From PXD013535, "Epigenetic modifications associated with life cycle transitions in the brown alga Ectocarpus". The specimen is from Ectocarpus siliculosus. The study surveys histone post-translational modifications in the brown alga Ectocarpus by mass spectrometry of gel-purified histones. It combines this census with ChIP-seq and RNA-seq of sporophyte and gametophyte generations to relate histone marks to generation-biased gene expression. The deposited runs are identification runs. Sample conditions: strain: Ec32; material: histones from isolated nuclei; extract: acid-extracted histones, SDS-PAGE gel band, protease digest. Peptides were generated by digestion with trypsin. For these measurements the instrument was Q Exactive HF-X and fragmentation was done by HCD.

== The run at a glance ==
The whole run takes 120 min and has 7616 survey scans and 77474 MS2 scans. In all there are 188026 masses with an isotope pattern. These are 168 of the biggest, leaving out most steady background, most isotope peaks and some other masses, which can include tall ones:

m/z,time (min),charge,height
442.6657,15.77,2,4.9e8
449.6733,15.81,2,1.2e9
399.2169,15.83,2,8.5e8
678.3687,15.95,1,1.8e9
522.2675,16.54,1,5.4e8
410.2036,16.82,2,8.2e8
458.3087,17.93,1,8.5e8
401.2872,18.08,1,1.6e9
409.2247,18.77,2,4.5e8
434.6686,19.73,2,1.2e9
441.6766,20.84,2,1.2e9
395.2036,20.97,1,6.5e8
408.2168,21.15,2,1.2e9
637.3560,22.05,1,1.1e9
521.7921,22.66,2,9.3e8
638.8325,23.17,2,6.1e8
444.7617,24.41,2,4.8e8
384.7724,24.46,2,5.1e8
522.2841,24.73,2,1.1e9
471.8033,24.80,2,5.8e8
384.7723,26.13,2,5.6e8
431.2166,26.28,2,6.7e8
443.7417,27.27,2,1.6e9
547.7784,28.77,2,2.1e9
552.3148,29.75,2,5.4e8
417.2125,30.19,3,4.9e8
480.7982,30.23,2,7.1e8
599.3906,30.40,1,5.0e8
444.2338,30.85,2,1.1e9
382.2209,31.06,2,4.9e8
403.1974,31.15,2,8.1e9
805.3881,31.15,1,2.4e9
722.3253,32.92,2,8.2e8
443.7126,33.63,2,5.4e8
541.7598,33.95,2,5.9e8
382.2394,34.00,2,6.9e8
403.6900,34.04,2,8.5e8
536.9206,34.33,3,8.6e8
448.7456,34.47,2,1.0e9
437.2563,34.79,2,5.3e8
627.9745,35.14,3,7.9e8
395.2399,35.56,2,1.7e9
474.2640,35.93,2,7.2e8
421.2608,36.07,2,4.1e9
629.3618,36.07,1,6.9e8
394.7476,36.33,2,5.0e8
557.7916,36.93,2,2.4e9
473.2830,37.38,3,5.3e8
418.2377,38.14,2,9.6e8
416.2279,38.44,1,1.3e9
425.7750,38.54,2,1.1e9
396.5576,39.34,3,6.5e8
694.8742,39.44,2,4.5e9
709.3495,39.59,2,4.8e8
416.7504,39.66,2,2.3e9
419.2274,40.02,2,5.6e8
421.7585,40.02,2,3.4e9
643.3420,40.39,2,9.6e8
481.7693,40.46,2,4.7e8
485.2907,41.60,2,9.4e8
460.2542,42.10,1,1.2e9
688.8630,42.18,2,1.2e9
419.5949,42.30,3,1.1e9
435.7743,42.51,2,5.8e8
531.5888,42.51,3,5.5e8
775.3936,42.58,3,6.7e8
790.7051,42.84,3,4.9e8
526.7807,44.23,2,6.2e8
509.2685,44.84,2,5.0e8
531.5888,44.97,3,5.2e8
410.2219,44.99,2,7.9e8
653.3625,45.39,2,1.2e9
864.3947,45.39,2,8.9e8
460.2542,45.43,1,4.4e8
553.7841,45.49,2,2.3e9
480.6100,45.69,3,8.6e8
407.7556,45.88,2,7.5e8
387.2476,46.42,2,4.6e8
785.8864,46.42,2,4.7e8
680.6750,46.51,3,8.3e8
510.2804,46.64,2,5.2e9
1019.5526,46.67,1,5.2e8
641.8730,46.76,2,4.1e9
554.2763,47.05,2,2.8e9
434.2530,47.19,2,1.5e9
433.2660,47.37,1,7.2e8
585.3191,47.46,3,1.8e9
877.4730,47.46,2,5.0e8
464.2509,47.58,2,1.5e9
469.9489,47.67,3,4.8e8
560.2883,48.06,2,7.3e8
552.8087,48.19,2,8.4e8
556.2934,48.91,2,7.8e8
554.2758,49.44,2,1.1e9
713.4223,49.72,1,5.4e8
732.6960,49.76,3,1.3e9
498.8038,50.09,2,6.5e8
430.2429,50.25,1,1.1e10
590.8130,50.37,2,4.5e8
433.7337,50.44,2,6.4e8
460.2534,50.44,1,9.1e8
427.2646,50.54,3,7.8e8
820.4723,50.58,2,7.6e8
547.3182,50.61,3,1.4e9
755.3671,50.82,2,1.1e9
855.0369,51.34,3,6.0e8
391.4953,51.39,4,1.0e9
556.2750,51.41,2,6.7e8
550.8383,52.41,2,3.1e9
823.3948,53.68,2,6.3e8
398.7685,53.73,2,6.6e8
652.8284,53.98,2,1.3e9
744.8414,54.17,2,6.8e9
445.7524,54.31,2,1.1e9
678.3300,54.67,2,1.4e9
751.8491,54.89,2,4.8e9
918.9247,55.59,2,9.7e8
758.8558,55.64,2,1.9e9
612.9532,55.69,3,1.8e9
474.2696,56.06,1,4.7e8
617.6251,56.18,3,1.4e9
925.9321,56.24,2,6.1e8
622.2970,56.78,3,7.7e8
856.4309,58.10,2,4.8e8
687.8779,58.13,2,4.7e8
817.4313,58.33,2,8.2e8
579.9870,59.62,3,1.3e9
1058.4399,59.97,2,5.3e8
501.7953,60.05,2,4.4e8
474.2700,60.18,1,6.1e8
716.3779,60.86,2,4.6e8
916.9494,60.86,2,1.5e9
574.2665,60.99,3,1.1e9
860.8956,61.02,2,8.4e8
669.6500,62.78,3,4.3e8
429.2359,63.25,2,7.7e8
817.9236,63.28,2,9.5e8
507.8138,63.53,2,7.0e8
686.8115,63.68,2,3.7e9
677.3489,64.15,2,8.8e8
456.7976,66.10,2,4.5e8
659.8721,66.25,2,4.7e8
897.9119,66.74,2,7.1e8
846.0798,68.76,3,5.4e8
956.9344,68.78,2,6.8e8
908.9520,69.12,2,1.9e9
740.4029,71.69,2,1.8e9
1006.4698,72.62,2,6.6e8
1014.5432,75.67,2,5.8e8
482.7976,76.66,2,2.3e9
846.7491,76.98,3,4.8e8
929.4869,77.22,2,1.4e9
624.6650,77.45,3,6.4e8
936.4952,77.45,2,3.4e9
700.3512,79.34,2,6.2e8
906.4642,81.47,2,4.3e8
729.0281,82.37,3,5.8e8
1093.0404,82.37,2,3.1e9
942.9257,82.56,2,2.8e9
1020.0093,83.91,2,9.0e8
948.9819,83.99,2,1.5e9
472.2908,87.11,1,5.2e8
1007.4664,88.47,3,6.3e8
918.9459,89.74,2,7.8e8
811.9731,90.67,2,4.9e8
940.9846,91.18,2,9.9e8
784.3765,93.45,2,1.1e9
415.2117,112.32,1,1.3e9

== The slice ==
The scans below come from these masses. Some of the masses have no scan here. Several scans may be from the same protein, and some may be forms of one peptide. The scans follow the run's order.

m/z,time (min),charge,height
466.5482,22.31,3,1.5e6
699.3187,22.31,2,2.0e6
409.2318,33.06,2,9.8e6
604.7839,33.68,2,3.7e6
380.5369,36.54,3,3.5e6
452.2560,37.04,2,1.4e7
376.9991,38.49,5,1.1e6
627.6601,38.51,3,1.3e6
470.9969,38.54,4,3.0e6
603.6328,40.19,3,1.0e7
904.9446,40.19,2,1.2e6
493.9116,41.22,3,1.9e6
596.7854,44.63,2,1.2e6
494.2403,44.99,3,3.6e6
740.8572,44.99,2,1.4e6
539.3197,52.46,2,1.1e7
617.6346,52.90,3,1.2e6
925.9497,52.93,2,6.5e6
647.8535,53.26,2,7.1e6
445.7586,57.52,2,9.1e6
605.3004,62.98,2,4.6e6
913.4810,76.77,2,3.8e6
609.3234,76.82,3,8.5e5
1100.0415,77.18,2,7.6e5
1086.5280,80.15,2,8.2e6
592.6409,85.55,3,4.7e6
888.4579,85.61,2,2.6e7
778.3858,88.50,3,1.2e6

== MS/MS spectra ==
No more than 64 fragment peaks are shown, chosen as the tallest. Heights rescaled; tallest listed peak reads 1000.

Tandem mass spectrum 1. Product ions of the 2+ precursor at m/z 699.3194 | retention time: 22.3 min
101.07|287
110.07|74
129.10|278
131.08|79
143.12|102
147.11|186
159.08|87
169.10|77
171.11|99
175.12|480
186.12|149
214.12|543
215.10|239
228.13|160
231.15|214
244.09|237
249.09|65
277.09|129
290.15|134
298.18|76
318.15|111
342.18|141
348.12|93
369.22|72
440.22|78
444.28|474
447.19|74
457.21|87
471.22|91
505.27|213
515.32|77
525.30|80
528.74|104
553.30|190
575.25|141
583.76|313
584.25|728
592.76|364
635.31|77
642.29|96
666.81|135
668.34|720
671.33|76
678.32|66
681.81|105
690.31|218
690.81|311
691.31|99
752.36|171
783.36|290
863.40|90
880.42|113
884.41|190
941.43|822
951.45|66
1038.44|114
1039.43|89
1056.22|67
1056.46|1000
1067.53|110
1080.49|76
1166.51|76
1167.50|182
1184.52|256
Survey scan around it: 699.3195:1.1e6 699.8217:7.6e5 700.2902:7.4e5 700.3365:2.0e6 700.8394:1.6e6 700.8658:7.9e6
Marked peaks: Imm-Q = 101.07, internal GT-CO = 131.08, internal GT = 159.08, y1 = 175.12, a3 = 186.12, b3 = 214.12, internal VQ = 228.13, internal QD = 244.09, y2 = 290.15, b4 = 342.18, b5 = 457.21, y8++ = 471.22, y4 = 505.27, y9++ = 528.74, y10-H2O++ = 583.76, y10-NH3++ = 584.25, y10++ = 592.76, y11++ = 642.29, y5 = 668.34, prec-H2O++ = 690.31, prec-H2O++ M+1 = 690.81, y6 = 783.36, y7 = 884.41, y8 = 941.43, y9-H2O = 1038.44, y9-NH3 = 1039.43, y9 = 1056.46, y10-H2O = 1166.51, y10-NH3 = 1167.50, y10 = 1184.52
Ranking:
- GGVQDGTDYSKDR (99%)

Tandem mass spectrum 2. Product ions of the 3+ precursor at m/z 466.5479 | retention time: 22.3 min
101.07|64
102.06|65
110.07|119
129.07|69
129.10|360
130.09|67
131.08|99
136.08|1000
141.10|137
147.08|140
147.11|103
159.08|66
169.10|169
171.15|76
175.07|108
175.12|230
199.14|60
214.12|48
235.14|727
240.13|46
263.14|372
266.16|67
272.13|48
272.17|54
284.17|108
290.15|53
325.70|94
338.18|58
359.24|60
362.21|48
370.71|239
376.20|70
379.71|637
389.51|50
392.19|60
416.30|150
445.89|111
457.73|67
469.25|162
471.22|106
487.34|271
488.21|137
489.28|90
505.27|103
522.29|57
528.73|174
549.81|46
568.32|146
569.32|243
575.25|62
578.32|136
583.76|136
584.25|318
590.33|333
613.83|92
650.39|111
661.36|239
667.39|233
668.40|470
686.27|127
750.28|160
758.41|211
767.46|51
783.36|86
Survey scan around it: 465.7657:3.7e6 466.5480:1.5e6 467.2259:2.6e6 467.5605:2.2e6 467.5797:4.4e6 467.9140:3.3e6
The same neutral mass as scan 1, at another charge and at about the same time. Shared peaks include that scan's b3, y1, y2, y4, y6, y8++ and y9++.
Marked peaks: Imm-Q = 101.07, Imm-Y = 136.08, y1 = 175.12, b3 = 214.12, y2 = 290.15, y6++ = 392.19, y8++ = 471.22, y4 = 505.27, y9++ = 528.73, y10-H2O++ = 583.76, y10-NH3++ = 584.25, y6 = 783.36
Ranking:
- GGVQDGTDYSKDR (99%)
Likely co-fragmented peptide: YVVVGQHK [z=2] - y1 = 147.11, b2 = 263.14, y2 = 284.17, b3 = 362.21, y4 = 469.25, y5 = 568.32, y6 = 667.39

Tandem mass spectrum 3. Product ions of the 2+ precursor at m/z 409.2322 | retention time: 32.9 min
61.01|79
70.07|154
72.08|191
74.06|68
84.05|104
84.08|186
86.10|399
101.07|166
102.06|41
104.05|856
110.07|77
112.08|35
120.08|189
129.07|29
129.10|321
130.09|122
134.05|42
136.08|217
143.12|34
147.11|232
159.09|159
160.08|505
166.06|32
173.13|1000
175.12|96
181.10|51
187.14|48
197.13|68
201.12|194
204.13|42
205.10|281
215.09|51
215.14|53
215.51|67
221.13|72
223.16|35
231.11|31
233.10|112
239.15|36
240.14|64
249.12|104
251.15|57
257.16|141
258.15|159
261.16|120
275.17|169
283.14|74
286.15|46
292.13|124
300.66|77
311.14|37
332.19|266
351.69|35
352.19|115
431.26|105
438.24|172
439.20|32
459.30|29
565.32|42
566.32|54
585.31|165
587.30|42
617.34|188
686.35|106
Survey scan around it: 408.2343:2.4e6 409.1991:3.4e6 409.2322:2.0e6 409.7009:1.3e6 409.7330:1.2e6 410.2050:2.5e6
Marked peaks: Imm-V = 72.08, a1 = 74.06, Imm-K-NH3 = 84.08, y1-H2O = 129.10, y1-NH3 = 130.09, y1 = 147.11, Imm-W = 159.09, a2 = 173.13, b2 = 201.12, y2 = 204.13, y3 = 261.16, y6-NH3++ = 300.66, y4 = 332.19, y5 = 431.26, y6 = 617.34
Ranking:
- TVWVAGGK (99%)

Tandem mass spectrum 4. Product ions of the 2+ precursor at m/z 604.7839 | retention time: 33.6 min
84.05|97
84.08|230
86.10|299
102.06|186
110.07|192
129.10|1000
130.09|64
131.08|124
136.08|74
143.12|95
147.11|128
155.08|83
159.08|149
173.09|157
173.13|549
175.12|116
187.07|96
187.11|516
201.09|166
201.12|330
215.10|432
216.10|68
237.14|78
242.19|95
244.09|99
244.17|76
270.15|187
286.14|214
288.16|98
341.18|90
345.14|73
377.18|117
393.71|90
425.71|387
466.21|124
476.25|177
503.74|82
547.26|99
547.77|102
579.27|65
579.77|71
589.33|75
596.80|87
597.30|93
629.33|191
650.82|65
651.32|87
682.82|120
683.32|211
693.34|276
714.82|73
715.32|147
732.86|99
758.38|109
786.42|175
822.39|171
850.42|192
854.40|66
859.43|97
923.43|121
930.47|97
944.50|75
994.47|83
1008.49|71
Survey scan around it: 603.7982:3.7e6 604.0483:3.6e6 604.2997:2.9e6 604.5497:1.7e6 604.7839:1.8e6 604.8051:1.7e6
Marked peaks: Imm-E-H2O = 84.05, Imm-L/I = 86.10, Imm-E = 102.06, y1 = 175.12, a2 = 187.11, b2 = 215.10, internal EGG = 244.09, b3 = 286.14, internal TEGG = 345.14, y4 = 466.21, y7-CH4SO = 629.33, y7 = 693.34, y8-CH4SO = 758.38, y8 = 822.39, y9-CH4SO = 859.43, y9 = 923.43, y10-CH4SO = 930.47, y10 = 994.47
Ranking:
- DVATEGGLSGM[Oxidation]R (99%)

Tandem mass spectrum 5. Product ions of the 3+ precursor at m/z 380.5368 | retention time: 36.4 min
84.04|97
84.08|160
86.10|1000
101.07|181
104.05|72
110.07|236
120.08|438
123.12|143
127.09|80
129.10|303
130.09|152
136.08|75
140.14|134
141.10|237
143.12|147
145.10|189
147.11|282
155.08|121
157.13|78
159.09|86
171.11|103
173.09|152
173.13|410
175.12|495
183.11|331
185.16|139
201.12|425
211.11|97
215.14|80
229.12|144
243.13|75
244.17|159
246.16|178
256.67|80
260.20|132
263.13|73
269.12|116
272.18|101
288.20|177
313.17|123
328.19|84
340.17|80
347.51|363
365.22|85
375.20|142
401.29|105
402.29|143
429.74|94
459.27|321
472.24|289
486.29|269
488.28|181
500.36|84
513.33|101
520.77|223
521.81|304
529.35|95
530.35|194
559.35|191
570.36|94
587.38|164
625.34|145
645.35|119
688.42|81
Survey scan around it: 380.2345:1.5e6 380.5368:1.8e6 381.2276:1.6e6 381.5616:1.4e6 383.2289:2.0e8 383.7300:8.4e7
Marked peaks: Imm-E-H2O = 84.04, Imm-L/I = 86.10, Imm-H = 110.07, Imm-F = 120.08, y1 = 175.12, y2 = 246.16, internal PGN = 269.12, y5++ = 313.17, y9+++ = 347.51, y3 = 375.20, y8++ = 472.24, y4 = 488.28, y9++ = 520.77, y5 = 625.34
Ranking:
- VPGNFHIEAR (99%)

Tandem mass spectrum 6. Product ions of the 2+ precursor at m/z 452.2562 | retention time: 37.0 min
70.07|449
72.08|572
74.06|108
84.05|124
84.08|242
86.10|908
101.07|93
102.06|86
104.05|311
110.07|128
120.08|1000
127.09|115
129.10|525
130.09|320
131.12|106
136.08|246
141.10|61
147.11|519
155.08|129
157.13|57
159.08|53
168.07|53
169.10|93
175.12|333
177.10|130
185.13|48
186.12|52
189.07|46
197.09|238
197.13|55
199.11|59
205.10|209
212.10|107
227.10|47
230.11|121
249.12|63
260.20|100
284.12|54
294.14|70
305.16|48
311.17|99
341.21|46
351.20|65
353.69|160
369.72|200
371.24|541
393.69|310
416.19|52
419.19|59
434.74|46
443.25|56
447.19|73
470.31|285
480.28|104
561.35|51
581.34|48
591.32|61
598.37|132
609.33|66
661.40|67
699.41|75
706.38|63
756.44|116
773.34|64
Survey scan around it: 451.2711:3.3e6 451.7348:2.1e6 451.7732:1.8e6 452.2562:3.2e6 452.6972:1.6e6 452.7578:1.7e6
Marked peaks: Imm-P = 70.07, Imm-V = 72.08, Imm-T = 74.06, Imm-Q-NH3 = 84.05, Imm-Q = 101.07, Imm-F = 120.08, y1 = 175.12, a2 = 177.10, b2 = 205.10, y6-H2O++ = 341.21, y7-H2O++ = 369.72, y3 = 371.24, b4-H2O = 416.19, prec-H2O++ = 443.25, y4 = 470.31, y5-NH3 = 581.34, y5 = 598.37, y6 = 699.41, y7 = 756.44
Ranking:
- FGTQVPVR (99%)

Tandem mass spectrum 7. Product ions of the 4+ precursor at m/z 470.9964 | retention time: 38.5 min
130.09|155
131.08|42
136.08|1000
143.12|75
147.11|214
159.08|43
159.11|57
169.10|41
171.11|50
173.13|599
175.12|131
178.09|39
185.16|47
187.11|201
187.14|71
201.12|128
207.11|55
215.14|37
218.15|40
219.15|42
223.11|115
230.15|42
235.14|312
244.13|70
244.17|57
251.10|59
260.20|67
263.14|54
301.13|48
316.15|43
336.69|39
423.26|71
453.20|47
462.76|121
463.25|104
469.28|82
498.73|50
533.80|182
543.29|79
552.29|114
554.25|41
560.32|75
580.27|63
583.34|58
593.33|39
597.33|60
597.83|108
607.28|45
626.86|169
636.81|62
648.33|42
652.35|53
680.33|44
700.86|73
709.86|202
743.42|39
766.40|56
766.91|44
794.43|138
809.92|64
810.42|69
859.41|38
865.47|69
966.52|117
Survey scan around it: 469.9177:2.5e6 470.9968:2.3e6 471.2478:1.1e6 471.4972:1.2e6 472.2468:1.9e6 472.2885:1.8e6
Marked peaks: y1-NH3 = 130.09, Imm-Y = 136.08, y1 = 147.11, internal AP = 169.10, internal SI-CO = 173.13, internal SI = 201.12, internal YS-CO = 223.11, a2 = 235.14, internal YS = 251.10, y2 = 260.20, b2 = 263.14, internal HY = 301.13, internal SID = 316.15, y3 = 423.26, y9++ = 552.29, y4 = 560.32, internal PHHYI = 648.33, y11++ = 652.35, y12-H2O++ = 700.86, y12++ = 709.86, y6 = 794.43, y14++ = 809.92, y14++ M+1 = 810.42, y7 = 865.47, y8 = 966.52
Ranking:
- VYSIDSLHTAPHHYIK (99%)

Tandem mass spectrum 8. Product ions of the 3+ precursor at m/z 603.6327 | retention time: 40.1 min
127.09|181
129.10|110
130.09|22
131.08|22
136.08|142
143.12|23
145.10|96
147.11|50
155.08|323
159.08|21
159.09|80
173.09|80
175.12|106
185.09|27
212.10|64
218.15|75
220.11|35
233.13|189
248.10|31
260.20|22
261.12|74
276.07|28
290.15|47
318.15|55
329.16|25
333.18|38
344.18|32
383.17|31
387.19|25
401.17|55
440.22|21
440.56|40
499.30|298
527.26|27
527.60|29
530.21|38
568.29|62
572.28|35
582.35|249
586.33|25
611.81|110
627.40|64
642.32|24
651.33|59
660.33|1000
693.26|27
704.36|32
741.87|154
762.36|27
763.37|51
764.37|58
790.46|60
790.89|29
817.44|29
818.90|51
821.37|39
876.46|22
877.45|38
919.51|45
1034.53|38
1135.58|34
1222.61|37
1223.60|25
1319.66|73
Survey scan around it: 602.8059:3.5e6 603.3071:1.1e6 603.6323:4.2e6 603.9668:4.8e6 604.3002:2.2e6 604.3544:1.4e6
Marked peaks: internal TG-CO = 131.08, Imm-Y = 136.08, a2 = 145.10, b2-H2O = 155.08, internal TG = 159.08, b2 = 173.09, y1 = 175.12, internal PS = 185.09, b3-H2O = 212.10, internal PY-CO = 233.13, internal PY = 261.12, internal GPY = 318.15, internal PSTD = 401.17, y4 = 499.30, y13+++ = 527.26, y13+++ M+1 = 527.60, internal PSTDE = 530.21, y9++ = 568.29, y10++ = 611.81, y5 = 627.40, y11-H2O++ = 651.33, y11++ = 660.33, y12++ = 741.87, y6 = 790.46, y14++ = 818.90, y7 = 919.51, y8 = 1034.53, y9 = 1135.58, y10 = 1222.61, y11 = 1319.66
Ranking:
- ATGPYPSTDEYKPINR (99%)

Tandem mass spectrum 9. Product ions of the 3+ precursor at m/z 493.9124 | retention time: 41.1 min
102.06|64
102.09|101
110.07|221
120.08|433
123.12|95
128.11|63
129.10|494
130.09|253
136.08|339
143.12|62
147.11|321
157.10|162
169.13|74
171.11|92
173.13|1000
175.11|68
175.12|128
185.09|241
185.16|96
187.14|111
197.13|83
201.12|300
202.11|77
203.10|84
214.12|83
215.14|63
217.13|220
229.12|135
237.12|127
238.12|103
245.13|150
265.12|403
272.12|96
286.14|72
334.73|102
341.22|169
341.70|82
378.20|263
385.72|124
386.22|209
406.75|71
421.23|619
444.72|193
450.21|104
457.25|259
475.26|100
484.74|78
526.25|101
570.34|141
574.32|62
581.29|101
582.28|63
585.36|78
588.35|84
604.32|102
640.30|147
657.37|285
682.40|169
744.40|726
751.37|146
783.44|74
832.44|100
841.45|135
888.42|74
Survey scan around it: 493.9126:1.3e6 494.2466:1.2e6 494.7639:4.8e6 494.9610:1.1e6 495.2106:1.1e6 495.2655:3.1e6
Marked peaks: Imm-E = 102.06, Imm-H = 110.07, Imm-F = 120.08, y1-H2O = 129.10, y1-NH3 = 130.09, Imm-Y = 136.08, y1 = 147.11, a2 = 173.13, b2 = 201.12, y5-NH3++ = 237.12, y8++ = 444.72, y9++ = 526.25, y11++ = 640.30, y7 = 751.37, y8 = 888.42
Ranking:
- SIVEYHFNTNGAK (99%)
Likely co-fragmented peptide: FPSSLAPNR [z=2] - b2 = 245.13, y3 = 386.22, y4 = 457.25, y5 = 570.34, y6 = 657.37, y7 = 744.40, y8 = 841.45

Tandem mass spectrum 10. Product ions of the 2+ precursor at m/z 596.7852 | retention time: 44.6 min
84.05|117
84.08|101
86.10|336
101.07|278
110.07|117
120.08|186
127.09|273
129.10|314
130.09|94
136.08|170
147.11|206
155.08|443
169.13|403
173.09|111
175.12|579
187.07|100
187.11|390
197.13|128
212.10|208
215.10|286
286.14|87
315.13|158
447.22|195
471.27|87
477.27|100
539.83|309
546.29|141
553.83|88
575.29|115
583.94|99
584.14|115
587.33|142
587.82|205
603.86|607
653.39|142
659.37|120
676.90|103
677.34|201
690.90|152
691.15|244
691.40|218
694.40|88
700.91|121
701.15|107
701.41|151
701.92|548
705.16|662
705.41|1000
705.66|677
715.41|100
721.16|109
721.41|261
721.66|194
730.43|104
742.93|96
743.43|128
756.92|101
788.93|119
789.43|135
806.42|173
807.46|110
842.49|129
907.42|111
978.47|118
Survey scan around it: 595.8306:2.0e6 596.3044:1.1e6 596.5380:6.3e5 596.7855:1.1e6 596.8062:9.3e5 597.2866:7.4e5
Compared with scan 4, the neutral mass is about 16.00 Da lighter. Recurring here: scan 4's b2, b3 and y1. Moved by the same mass: that scan's y7 to 677.34, y9 to 907.42, y10 to 978.47.
Marked peaks: Imm-E-H2O = 84.05, Imm-L/I = 86.10, y1 = 175.12, a2 = 187.11, b2 = 215.10, b3 = 286.14, y7 = 677.34, y9 = 907.42, y10 = 978.47
Ranking:
- DVATEGGLSGMR (90%)
Likely co-fragmented peptide: ADQAFLVGQDK [z=2] - y1 = 147.11, b2 = 187.07, b3 = 315.13, y4 = 447.22, y5 = 546.29, y6 = 659.37

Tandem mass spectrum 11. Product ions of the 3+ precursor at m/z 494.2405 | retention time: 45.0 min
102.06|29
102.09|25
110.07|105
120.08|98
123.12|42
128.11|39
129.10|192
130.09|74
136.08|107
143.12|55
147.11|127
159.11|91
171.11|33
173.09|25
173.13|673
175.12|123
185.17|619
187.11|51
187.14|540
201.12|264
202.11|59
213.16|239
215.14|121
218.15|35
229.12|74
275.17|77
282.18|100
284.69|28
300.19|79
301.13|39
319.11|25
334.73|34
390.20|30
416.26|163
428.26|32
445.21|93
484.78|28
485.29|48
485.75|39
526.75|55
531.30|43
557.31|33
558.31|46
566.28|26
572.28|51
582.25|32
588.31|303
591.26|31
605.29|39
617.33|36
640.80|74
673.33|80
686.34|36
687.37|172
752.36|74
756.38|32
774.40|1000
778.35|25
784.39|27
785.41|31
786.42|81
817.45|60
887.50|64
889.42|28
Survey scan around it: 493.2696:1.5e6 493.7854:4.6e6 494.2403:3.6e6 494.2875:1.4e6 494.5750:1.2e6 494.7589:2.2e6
Against scan 9, this peptide measures about 0.98 Da heavier. The peaks in common include scan 9's b2 and y1. Moved by the same mass, divided by the ion's charge: scan 9's y7 to 752.36, y8 to 889.42, y8++ to 445.21, y9++ to 526.75, y11++ to 640.80.
Marked peaks: Imm-E = 102.06, Imm-H = 110.07, Imm-F = 120.08, y1-H2O = 129.10, y1-NH3 = 130.09, Imm-Y = 136.08, y1 = 147.11, a2 = 173.13, b2 = 201.12, y2 = 218.15, y3 = 275.17, b3-H2O = 282.18, b3 = 300.19, y4 = 390.20, y8++ = 445.21, y9++ = 526.75, y10++ = 591.26, y6 = 605.29, y11++ = 640.80, y7 = 752.36, y8 = 889.42
Ranking:
- SIVEYHFNTN[Deamidated]GAK (98%)

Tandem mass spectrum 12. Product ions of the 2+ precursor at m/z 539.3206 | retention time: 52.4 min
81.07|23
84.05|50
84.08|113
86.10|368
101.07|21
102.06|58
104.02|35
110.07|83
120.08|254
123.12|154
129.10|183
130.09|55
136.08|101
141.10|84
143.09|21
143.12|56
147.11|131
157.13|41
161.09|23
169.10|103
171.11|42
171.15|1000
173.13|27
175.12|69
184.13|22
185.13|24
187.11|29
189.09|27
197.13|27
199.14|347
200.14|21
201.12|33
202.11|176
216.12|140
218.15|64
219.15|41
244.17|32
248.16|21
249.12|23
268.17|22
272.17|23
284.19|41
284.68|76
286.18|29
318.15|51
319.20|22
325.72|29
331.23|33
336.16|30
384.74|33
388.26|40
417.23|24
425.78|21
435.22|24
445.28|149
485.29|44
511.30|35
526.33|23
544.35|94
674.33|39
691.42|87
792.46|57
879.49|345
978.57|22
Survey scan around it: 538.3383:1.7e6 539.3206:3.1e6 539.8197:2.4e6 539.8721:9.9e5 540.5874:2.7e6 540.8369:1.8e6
Marked peaks: Imm-K-NH3 = 84.08, Imm-L/I = 86.10, Imm-F = 120.08, y1-H2O = 129.10, y1-NH3 = 130.09, internal GL-CO = 143.12, y1 = 147.11, internal LA-CO = 157.13, internal ST-CO = 161.09, internal VS-H2O = 169.10, internal GL = 171.11, a2 = 171.15, internal LA = 185.13, internal VS = 187.11, internal ST = 189.09, b2 = 199.14, y2-H2O = 200.14, y2-NH3 = 201.12, y2 = 218.15, internal TF = 249.12, b3-H2O = 268.17, b3 = 286.18, internal STF-H2O = 318.15, y3 = 331.23, internal STF = 336.16, y4 = 388.26, internal VSTF = 435.22, y5 = 445.28, y6 = 544.35, y7 = 691.42, y8 = 792.46, y9 = 879.49, y10 = 978.57
Ranking:
- VVSTFVGGLAK (99%)

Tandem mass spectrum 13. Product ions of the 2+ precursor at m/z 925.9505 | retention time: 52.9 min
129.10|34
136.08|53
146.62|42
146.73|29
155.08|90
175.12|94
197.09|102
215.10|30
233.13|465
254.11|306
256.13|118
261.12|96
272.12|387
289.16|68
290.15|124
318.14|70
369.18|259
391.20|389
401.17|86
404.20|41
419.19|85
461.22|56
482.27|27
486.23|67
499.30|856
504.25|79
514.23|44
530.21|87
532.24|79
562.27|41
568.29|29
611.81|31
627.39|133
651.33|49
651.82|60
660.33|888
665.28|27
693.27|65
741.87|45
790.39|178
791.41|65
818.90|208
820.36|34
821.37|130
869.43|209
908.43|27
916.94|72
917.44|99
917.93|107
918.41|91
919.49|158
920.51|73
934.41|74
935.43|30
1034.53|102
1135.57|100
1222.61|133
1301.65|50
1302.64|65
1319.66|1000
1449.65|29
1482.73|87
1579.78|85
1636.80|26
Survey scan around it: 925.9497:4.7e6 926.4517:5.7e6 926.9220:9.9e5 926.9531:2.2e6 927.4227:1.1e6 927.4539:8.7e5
Compared with scan 8, the neutral mass is about 42.01 Da heavier. Shared peaks include scan 8's y9, y9++, y10, y10++, y11, y11++, y12++ and y14++. Shifted by that mass: that scan's b2 to 215.10.
Marked peaks: Imm-Y = 136.08, internal GP = 155.08, y1 = 175.12, b2-H2O = 197.09, b2 = 215.10, internal PY-CO = 233.13, b3-H2O = 254.11, internal TGP = 256.13, internal PY = 261.12, b3 = 272.12, y2 = 289.16, internal GPY = 318.14, b4 = 369.18, internal PSTD = 401.17, internal TGPY = 419.19, y4-NH3 = 482.27, y4 = 499.30, a5 = 504.25, b5-H2O = 514.23, internal PSTDE = 530.21, b5 = 532.24, y9++ = 568.29, y10++ = 611.81, y5 = 627.39, y11-H2O++ = 651.33, y11-NH3++ = 651.82, y11++ = 660.33, internal PSTDEY = 693.27, y12++ = 741.87, y13++ = 790.39, y14++ = 818.90, y15++ = 869.43, prec-H2O++ = 916.94, prec-NH3++ = 917.44, y7 = 919.49, y8 = 1034.53, y9 = 1135.57, y10 = 1222.61, y11-H2O = 1301.65, y11-NH3 = 1302.64, y11 = 1319.66, b13 = 1449.65, y12 = 1482.73, y13 = 1579.78, y14 = 1636.80
Ranking:
- [Acetyl]-ATGPYPSTDEYKPINR (99%)

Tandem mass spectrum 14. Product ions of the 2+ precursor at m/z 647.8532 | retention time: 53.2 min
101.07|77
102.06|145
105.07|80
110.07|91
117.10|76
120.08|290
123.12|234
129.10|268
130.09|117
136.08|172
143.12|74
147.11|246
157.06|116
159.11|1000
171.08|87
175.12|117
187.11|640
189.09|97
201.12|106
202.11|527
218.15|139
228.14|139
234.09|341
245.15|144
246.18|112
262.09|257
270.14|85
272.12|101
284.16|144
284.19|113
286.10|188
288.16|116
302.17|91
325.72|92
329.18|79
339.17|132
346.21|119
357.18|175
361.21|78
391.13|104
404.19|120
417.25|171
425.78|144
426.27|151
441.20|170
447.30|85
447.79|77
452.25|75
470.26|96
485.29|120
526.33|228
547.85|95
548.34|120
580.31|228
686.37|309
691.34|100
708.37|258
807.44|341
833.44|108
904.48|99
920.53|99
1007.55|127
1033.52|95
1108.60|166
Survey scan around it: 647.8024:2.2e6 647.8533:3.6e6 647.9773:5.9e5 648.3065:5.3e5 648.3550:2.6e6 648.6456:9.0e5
Marked peaks: Imm-Q = 101.07, y1-H2O = 129.10, y1-NH3 = 130.09, Imm-Y = 136.08, y1 = 147.11, a2 = 159.11, internal TS-H2O = 171.08, b2 = 187.11, internal TS = 189.09, y2-NH3 = 201.12, y2 = 218.15, internal VQ = 228.14, b3-H2O = 270.14, internal TSL-H2O = 284.16, b3 = 288.16, internal TSL = 302.17, y3-NH3 = 329.18, y3 = 346.21, b4-H2O = 357.18, y4 = 417.25, y8-NH3++ = 452.25, b5-H2O = 470.26, y5 = 580.31, y6-NH3 = 691.34, y6 = 708.37, y7 = 807.44, y8 = 920.53, y9 = 1007.55, y10 = 1108.60
Ranking:
- SVTSLVQYAQAK (99%)

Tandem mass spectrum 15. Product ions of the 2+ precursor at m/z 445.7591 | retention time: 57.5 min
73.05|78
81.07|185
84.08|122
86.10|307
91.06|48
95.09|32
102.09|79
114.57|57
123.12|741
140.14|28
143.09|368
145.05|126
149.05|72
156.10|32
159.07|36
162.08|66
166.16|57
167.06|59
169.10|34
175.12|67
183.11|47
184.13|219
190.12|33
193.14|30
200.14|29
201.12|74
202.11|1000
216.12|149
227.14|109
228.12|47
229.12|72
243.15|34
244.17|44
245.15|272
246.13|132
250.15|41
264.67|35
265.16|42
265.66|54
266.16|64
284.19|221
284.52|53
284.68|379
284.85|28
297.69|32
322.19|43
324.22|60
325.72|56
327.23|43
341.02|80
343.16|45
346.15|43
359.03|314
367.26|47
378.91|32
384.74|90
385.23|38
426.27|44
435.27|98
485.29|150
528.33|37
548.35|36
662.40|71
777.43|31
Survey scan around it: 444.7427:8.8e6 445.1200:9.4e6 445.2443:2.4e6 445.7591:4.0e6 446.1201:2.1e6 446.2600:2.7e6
Marked peaks: Imm-L/I = 86.10, y1 = 175.12, a2 = 201.12, b2 = 229.12, y2 = 322.19, b3 = 343.16, y3 = 435.27, y4 = 548.35, y5 = 662.40, y6 = 777.43
Ranking:
- LDNIIFR (45%)
- LDNILFR (45%)
These differ only by I and L, which have the same mass.

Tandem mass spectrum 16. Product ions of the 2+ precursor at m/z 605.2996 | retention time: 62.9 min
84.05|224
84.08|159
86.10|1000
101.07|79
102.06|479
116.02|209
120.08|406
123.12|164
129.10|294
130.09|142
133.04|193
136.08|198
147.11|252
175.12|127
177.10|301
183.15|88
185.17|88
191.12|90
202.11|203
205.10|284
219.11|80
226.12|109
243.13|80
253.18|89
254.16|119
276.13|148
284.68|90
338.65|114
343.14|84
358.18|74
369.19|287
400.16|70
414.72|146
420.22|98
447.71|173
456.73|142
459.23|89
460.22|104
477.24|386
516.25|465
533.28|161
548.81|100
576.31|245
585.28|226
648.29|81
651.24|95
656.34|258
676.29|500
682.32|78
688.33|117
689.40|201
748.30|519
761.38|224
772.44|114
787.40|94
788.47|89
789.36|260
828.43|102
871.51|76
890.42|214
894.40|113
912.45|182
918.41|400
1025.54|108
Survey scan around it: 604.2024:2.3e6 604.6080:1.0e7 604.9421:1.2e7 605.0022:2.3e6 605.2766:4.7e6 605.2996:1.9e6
Marked peaks: Imm-Q-NH3 = 84.05, Imm-K-NH3 = 84.08, Imm-Q = 101.07, Imm-F = 120.08, y1-H2O = 129.10, y1-NH3 = 130.09, Imm-Y = 136.08, y1 = 147.11, a2 = 177.10, b2 = 205.10, b3 = 276.13, y7-NH3++ = 459.23, y5 = 688.33, y6 = 787.40
Ranking:
- GFAFVSYYQK (99%)
Likely co-fragmented peptide: VDRNAINELVLVGGSTR [z=3] - y1 = 175.12, y4 = 420.22, y5 = 477.24, y6 = 576.31, y7 = 689.40, b8 = 912.45, b9 = 1025.54

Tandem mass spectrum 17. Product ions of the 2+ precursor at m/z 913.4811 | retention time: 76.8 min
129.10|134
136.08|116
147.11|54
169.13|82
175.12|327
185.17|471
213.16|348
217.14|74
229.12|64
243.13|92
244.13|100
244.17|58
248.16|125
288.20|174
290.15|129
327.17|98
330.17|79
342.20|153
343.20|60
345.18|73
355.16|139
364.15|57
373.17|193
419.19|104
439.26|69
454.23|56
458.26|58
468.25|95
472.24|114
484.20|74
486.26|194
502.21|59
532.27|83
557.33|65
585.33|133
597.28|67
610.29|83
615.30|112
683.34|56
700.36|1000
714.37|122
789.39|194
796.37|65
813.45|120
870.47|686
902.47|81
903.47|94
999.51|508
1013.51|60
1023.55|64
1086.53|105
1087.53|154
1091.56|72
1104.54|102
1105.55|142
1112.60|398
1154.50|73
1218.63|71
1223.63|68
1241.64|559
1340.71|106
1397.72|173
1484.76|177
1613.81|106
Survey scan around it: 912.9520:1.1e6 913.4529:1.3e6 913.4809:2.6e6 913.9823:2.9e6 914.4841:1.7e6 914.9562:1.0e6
Marked peaks: y1 = 175.12, a2 = 185.17, b2 = 213.16, internal VE = 229.12, internal IE = 243.13, internal SGV = 244.13, y2 = 290.15, internal IES = 330.17, b3 = 342.20, internal ESGV = 373.17, y3 = 419.19, a5 = 458.26, b5-H2O = 468.25, b5 = 486.26, y4 = 532.27, b6 = 585.33, y6-NH3 = 683.34, y6 = 700.36, b7 = 714.37, y7 = 813.45, y8 = 870.47, y9 = 999.51, b10 = 1013.51, y10 = 1112.60, y11 = 1241.64, y12 = 1340.71, y13 = 1397.72, y14 = 1484.76, y15 = 1613.81
Ranking:
- VIESGVELEGLPALEDR (99%)

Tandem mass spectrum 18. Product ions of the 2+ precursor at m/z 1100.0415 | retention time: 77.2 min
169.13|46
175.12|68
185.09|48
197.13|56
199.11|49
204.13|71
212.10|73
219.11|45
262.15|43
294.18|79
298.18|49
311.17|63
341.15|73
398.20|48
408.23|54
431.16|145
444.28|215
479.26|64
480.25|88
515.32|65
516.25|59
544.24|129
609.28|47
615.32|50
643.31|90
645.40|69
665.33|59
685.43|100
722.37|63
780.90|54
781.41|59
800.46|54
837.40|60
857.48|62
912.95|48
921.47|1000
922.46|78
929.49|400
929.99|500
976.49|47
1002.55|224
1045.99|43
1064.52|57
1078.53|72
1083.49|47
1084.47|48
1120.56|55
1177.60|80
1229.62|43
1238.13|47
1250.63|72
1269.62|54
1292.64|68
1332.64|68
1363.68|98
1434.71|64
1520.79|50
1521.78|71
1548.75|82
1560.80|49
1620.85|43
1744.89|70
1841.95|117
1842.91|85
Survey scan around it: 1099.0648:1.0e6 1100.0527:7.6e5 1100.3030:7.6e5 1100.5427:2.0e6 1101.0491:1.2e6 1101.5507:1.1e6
Marked peaks: none
Ranking: none found

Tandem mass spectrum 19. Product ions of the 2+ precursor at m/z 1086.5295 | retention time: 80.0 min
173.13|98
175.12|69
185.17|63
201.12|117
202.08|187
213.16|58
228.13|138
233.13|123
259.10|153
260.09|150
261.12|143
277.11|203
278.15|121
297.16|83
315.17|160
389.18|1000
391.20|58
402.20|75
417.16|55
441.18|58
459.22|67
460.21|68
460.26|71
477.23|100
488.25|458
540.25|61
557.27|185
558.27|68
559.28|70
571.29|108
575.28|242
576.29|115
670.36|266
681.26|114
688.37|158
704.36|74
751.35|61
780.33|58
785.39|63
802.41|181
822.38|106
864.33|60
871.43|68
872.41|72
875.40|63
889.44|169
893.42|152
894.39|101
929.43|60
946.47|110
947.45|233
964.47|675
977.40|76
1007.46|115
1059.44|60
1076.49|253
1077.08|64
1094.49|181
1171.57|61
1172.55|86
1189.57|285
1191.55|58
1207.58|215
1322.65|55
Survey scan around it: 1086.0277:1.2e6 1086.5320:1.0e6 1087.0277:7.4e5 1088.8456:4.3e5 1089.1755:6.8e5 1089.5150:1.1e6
Marked peaks: none
Ranking: unassigned

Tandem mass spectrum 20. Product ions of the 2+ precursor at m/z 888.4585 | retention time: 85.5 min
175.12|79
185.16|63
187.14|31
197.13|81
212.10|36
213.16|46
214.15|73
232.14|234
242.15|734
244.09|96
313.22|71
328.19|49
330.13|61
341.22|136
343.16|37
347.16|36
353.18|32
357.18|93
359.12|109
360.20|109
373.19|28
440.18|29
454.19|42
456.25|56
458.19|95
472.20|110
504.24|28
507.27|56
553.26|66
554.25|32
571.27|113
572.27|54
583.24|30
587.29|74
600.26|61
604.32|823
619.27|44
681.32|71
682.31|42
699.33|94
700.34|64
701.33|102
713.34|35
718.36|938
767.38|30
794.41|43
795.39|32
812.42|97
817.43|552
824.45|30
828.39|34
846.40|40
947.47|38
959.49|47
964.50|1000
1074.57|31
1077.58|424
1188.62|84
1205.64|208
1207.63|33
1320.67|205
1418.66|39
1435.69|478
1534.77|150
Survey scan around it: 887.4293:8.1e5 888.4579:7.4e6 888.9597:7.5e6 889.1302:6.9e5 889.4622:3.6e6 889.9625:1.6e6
Marked peaks: y1 = 175.12, internal IV-CO = 185.16, internal NP = 212.10, internal IV = 213.16, a3 = 214.15, y2 = 232.14, b3 = 242.15, internal DQ = 244.09, a4 = 313.22, internal IVD = 328.19, internal VDD = 330.13, b4 = 341.22, internal DQL = 357.18, internal DDQ = 359.12, y3 = 360.20, internal PFQ = 373.19, b5 = 456.25, internal VDDQ = 458.19, internal DDQL = 472.20, internal DQLF = 504.24, y4 = 507.27, b6-H2O = 553.26, b6 = 571.27, y5-NH3 = 587.29, y5 = 604.32, b7-H2O = 681.32, b7-NH3 = 682.31, b7 = 699.33, y6-NH3 = 701.33, y6 = 718.36, b8-H2O = 794.41, b8-NH3 = 795.39, b8 = 812.42, y7 = 817.43, y8-NH3 = 947.47, b9 = 959.49, y8 = 964.50, y9 = 1077.58, y10-NH3 = 1188.62, y10 = 1205.64, y11 = 1320.67, y12-NH3 = 1418.66, y12 = 1435.69, y13 = 1534.77
Ranking:
- GAIVDDQLFVNPFQGR (99%)

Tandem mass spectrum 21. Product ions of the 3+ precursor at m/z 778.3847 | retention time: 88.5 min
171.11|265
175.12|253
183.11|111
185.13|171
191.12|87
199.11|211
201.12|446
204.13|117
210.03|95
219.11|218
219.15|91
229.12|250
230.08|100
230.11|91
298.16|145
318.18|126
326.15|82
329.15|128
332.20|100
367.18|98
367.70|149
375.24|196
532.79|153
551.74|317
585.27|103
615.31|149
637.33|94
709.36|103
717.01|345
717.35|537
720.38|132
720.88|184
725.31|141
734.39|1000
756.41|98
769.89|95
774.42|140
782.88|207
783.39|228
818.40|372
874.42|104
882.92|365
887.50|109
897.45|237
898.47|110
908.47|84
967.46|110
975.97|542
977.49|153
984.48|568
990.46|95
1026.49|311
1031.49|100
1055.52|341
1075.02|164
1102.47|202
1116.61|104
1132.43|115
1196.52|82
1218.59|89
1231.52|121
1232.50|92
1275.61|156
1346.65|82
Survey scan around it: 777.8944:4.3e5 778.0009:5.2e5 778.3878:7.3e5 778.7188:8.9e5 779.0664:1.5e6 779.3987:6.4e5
Marked peaks: b2 = 185.13, y2 = 204.13, y3 = 318.18, internal PTWEA = 585.27, y13++ = 709.36, y19+++ = 717.01, y19+++ M+1 = 717.35, y14++ = 782.88, y14++ M+1 = 783.39, y15++ = 818.40, y16-NH3++ = 874.42, y16++ = 882.92, y17++ = 975.97, y18++ = 1026.49, y19++ = 1075.02, y12 = 1346.65
Ranking:
- LAPTWEAFAEEVERDASLNGK (99%)

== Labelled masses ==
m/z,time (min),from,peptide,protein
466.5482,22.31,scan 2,GGVQDGTDYSKDR,Thioredoxin domain-containing protein (D8LEE9)
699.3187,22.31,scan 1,GGVQDGTDYSKDR,Thioredoxin domain-containing protein (D8LEE9)
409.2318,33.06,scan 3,TVWVAGGK,Uncharacterized protein (D8LMJ4)
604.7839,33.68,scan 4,DVATEGGLSGM[Oxidation]R,EIF3g
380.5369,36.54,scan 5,VPGNFHIEAR,Thioredoxin domain-containing protein (D8LEE9)
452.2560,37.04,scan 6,FGTQVPVR,Thioredoxin domain-containing protein (D8LEE9)
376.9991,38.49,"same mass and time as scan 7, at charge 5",VYSIDSLHTAPHHYIK,Thioredoxin domain-containing protein (D8LEE9)
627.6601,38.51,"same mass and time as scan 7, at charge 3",VYSIDSLHTAPHHYIK,Thioredoxin domain-containing protein (D8LEE9)
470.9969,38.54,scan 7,VYSIDSLHTAPHHYIK,Thioredoxin domain-containing protein (D8LEE9)
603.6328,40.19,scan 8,ATGPYPSTDEYKPINR,Uncharacterized protein (D8LMJ4)
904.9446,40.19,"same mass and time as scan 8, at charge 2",ATGPYPSTDEYKPINR,Uncharacterized protein (D8LMJ4)
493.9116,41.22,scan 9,SIVEYHFNTNGAK,EIF3g
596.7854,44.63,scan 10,DVATEGGLSGMR,EIF3g
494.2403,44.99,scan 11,SIVEYHFNTN[Deamidated]GAK,EIF3g
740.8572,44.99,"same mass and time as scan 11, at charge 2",SIVEYHFNTN[Deamidated]GAK,EIF3g
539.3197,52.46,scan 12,VVSTFVGGLAK,Thioredoxin domain-containing protein (D8LEE9)
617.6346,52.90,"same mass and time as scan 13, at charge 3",[Acetyl]-ATGPYPSTDEYKPINR,Uncharacterized protein (D8LMJ4)
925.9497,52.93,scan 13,[Acetyl]-ATGPYPSTDEYKPINR,Uncharacterized protein (D8LMJ4)
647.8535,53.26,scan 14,SVTSLVQYAQAK,Thioredoxin domain-containing protein (D8LEE9)
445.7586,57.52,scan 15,LDNIIFR (I or L uncertain),Thioredoxin domain-containing protein (D8LEE9)
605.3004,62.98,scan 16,GFAFVSYYQK,EIF3g
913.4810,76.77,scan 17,VIESGVELEGLPALEDR,Thioredoxin domain-containing protein (D8LEE9)
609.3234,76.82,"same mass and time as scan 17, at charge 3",VIESGVELEGLPALEDR,Thioredoxin domain-containing protein (D8LEE9)
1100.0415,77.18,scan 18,no label,-
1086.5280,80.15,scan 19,no label,-
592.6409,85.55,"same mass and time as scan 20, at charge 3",GAIVDDQLFVNPFQGR,Uncharacterized protein (D8LMJ4)
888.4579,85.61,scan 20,GAIVDDQLFVNPFQGR,Uncharacterized protein (D8LMJ4)
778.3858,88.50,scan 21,LAPTWEAFAEEVERDASLNGK,Thioredoxin domain-containing protein (D8LEE9)

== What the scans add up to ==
- Scans 1, 2, 5, 6, 7, 12, 14, 15, 17 and 21: 9 peptides of Thioredoxin domain-containing protein (Esi_0013_0200, D8LEE9). These scans cover residues 176-196, 227-251, 283-292, 314-321, 325-368 and 434-440 of its 447 residues.
- Scans 3, 8, 13 and 20: 3 peptides of Uncharacterized protein (Esi_0004_0250, D8LMJ4). These scans cover residues 2-17, 84-91 and 97-112 of its 112 residues.
- Scans 4, 9, 10, 11 and 16: 3 peptides of Initiation factor eIF3 g subunit (EIF3g, D8LTT6). These scans cover residues 31-43, 190-199 and 230-241 of its 265 residues.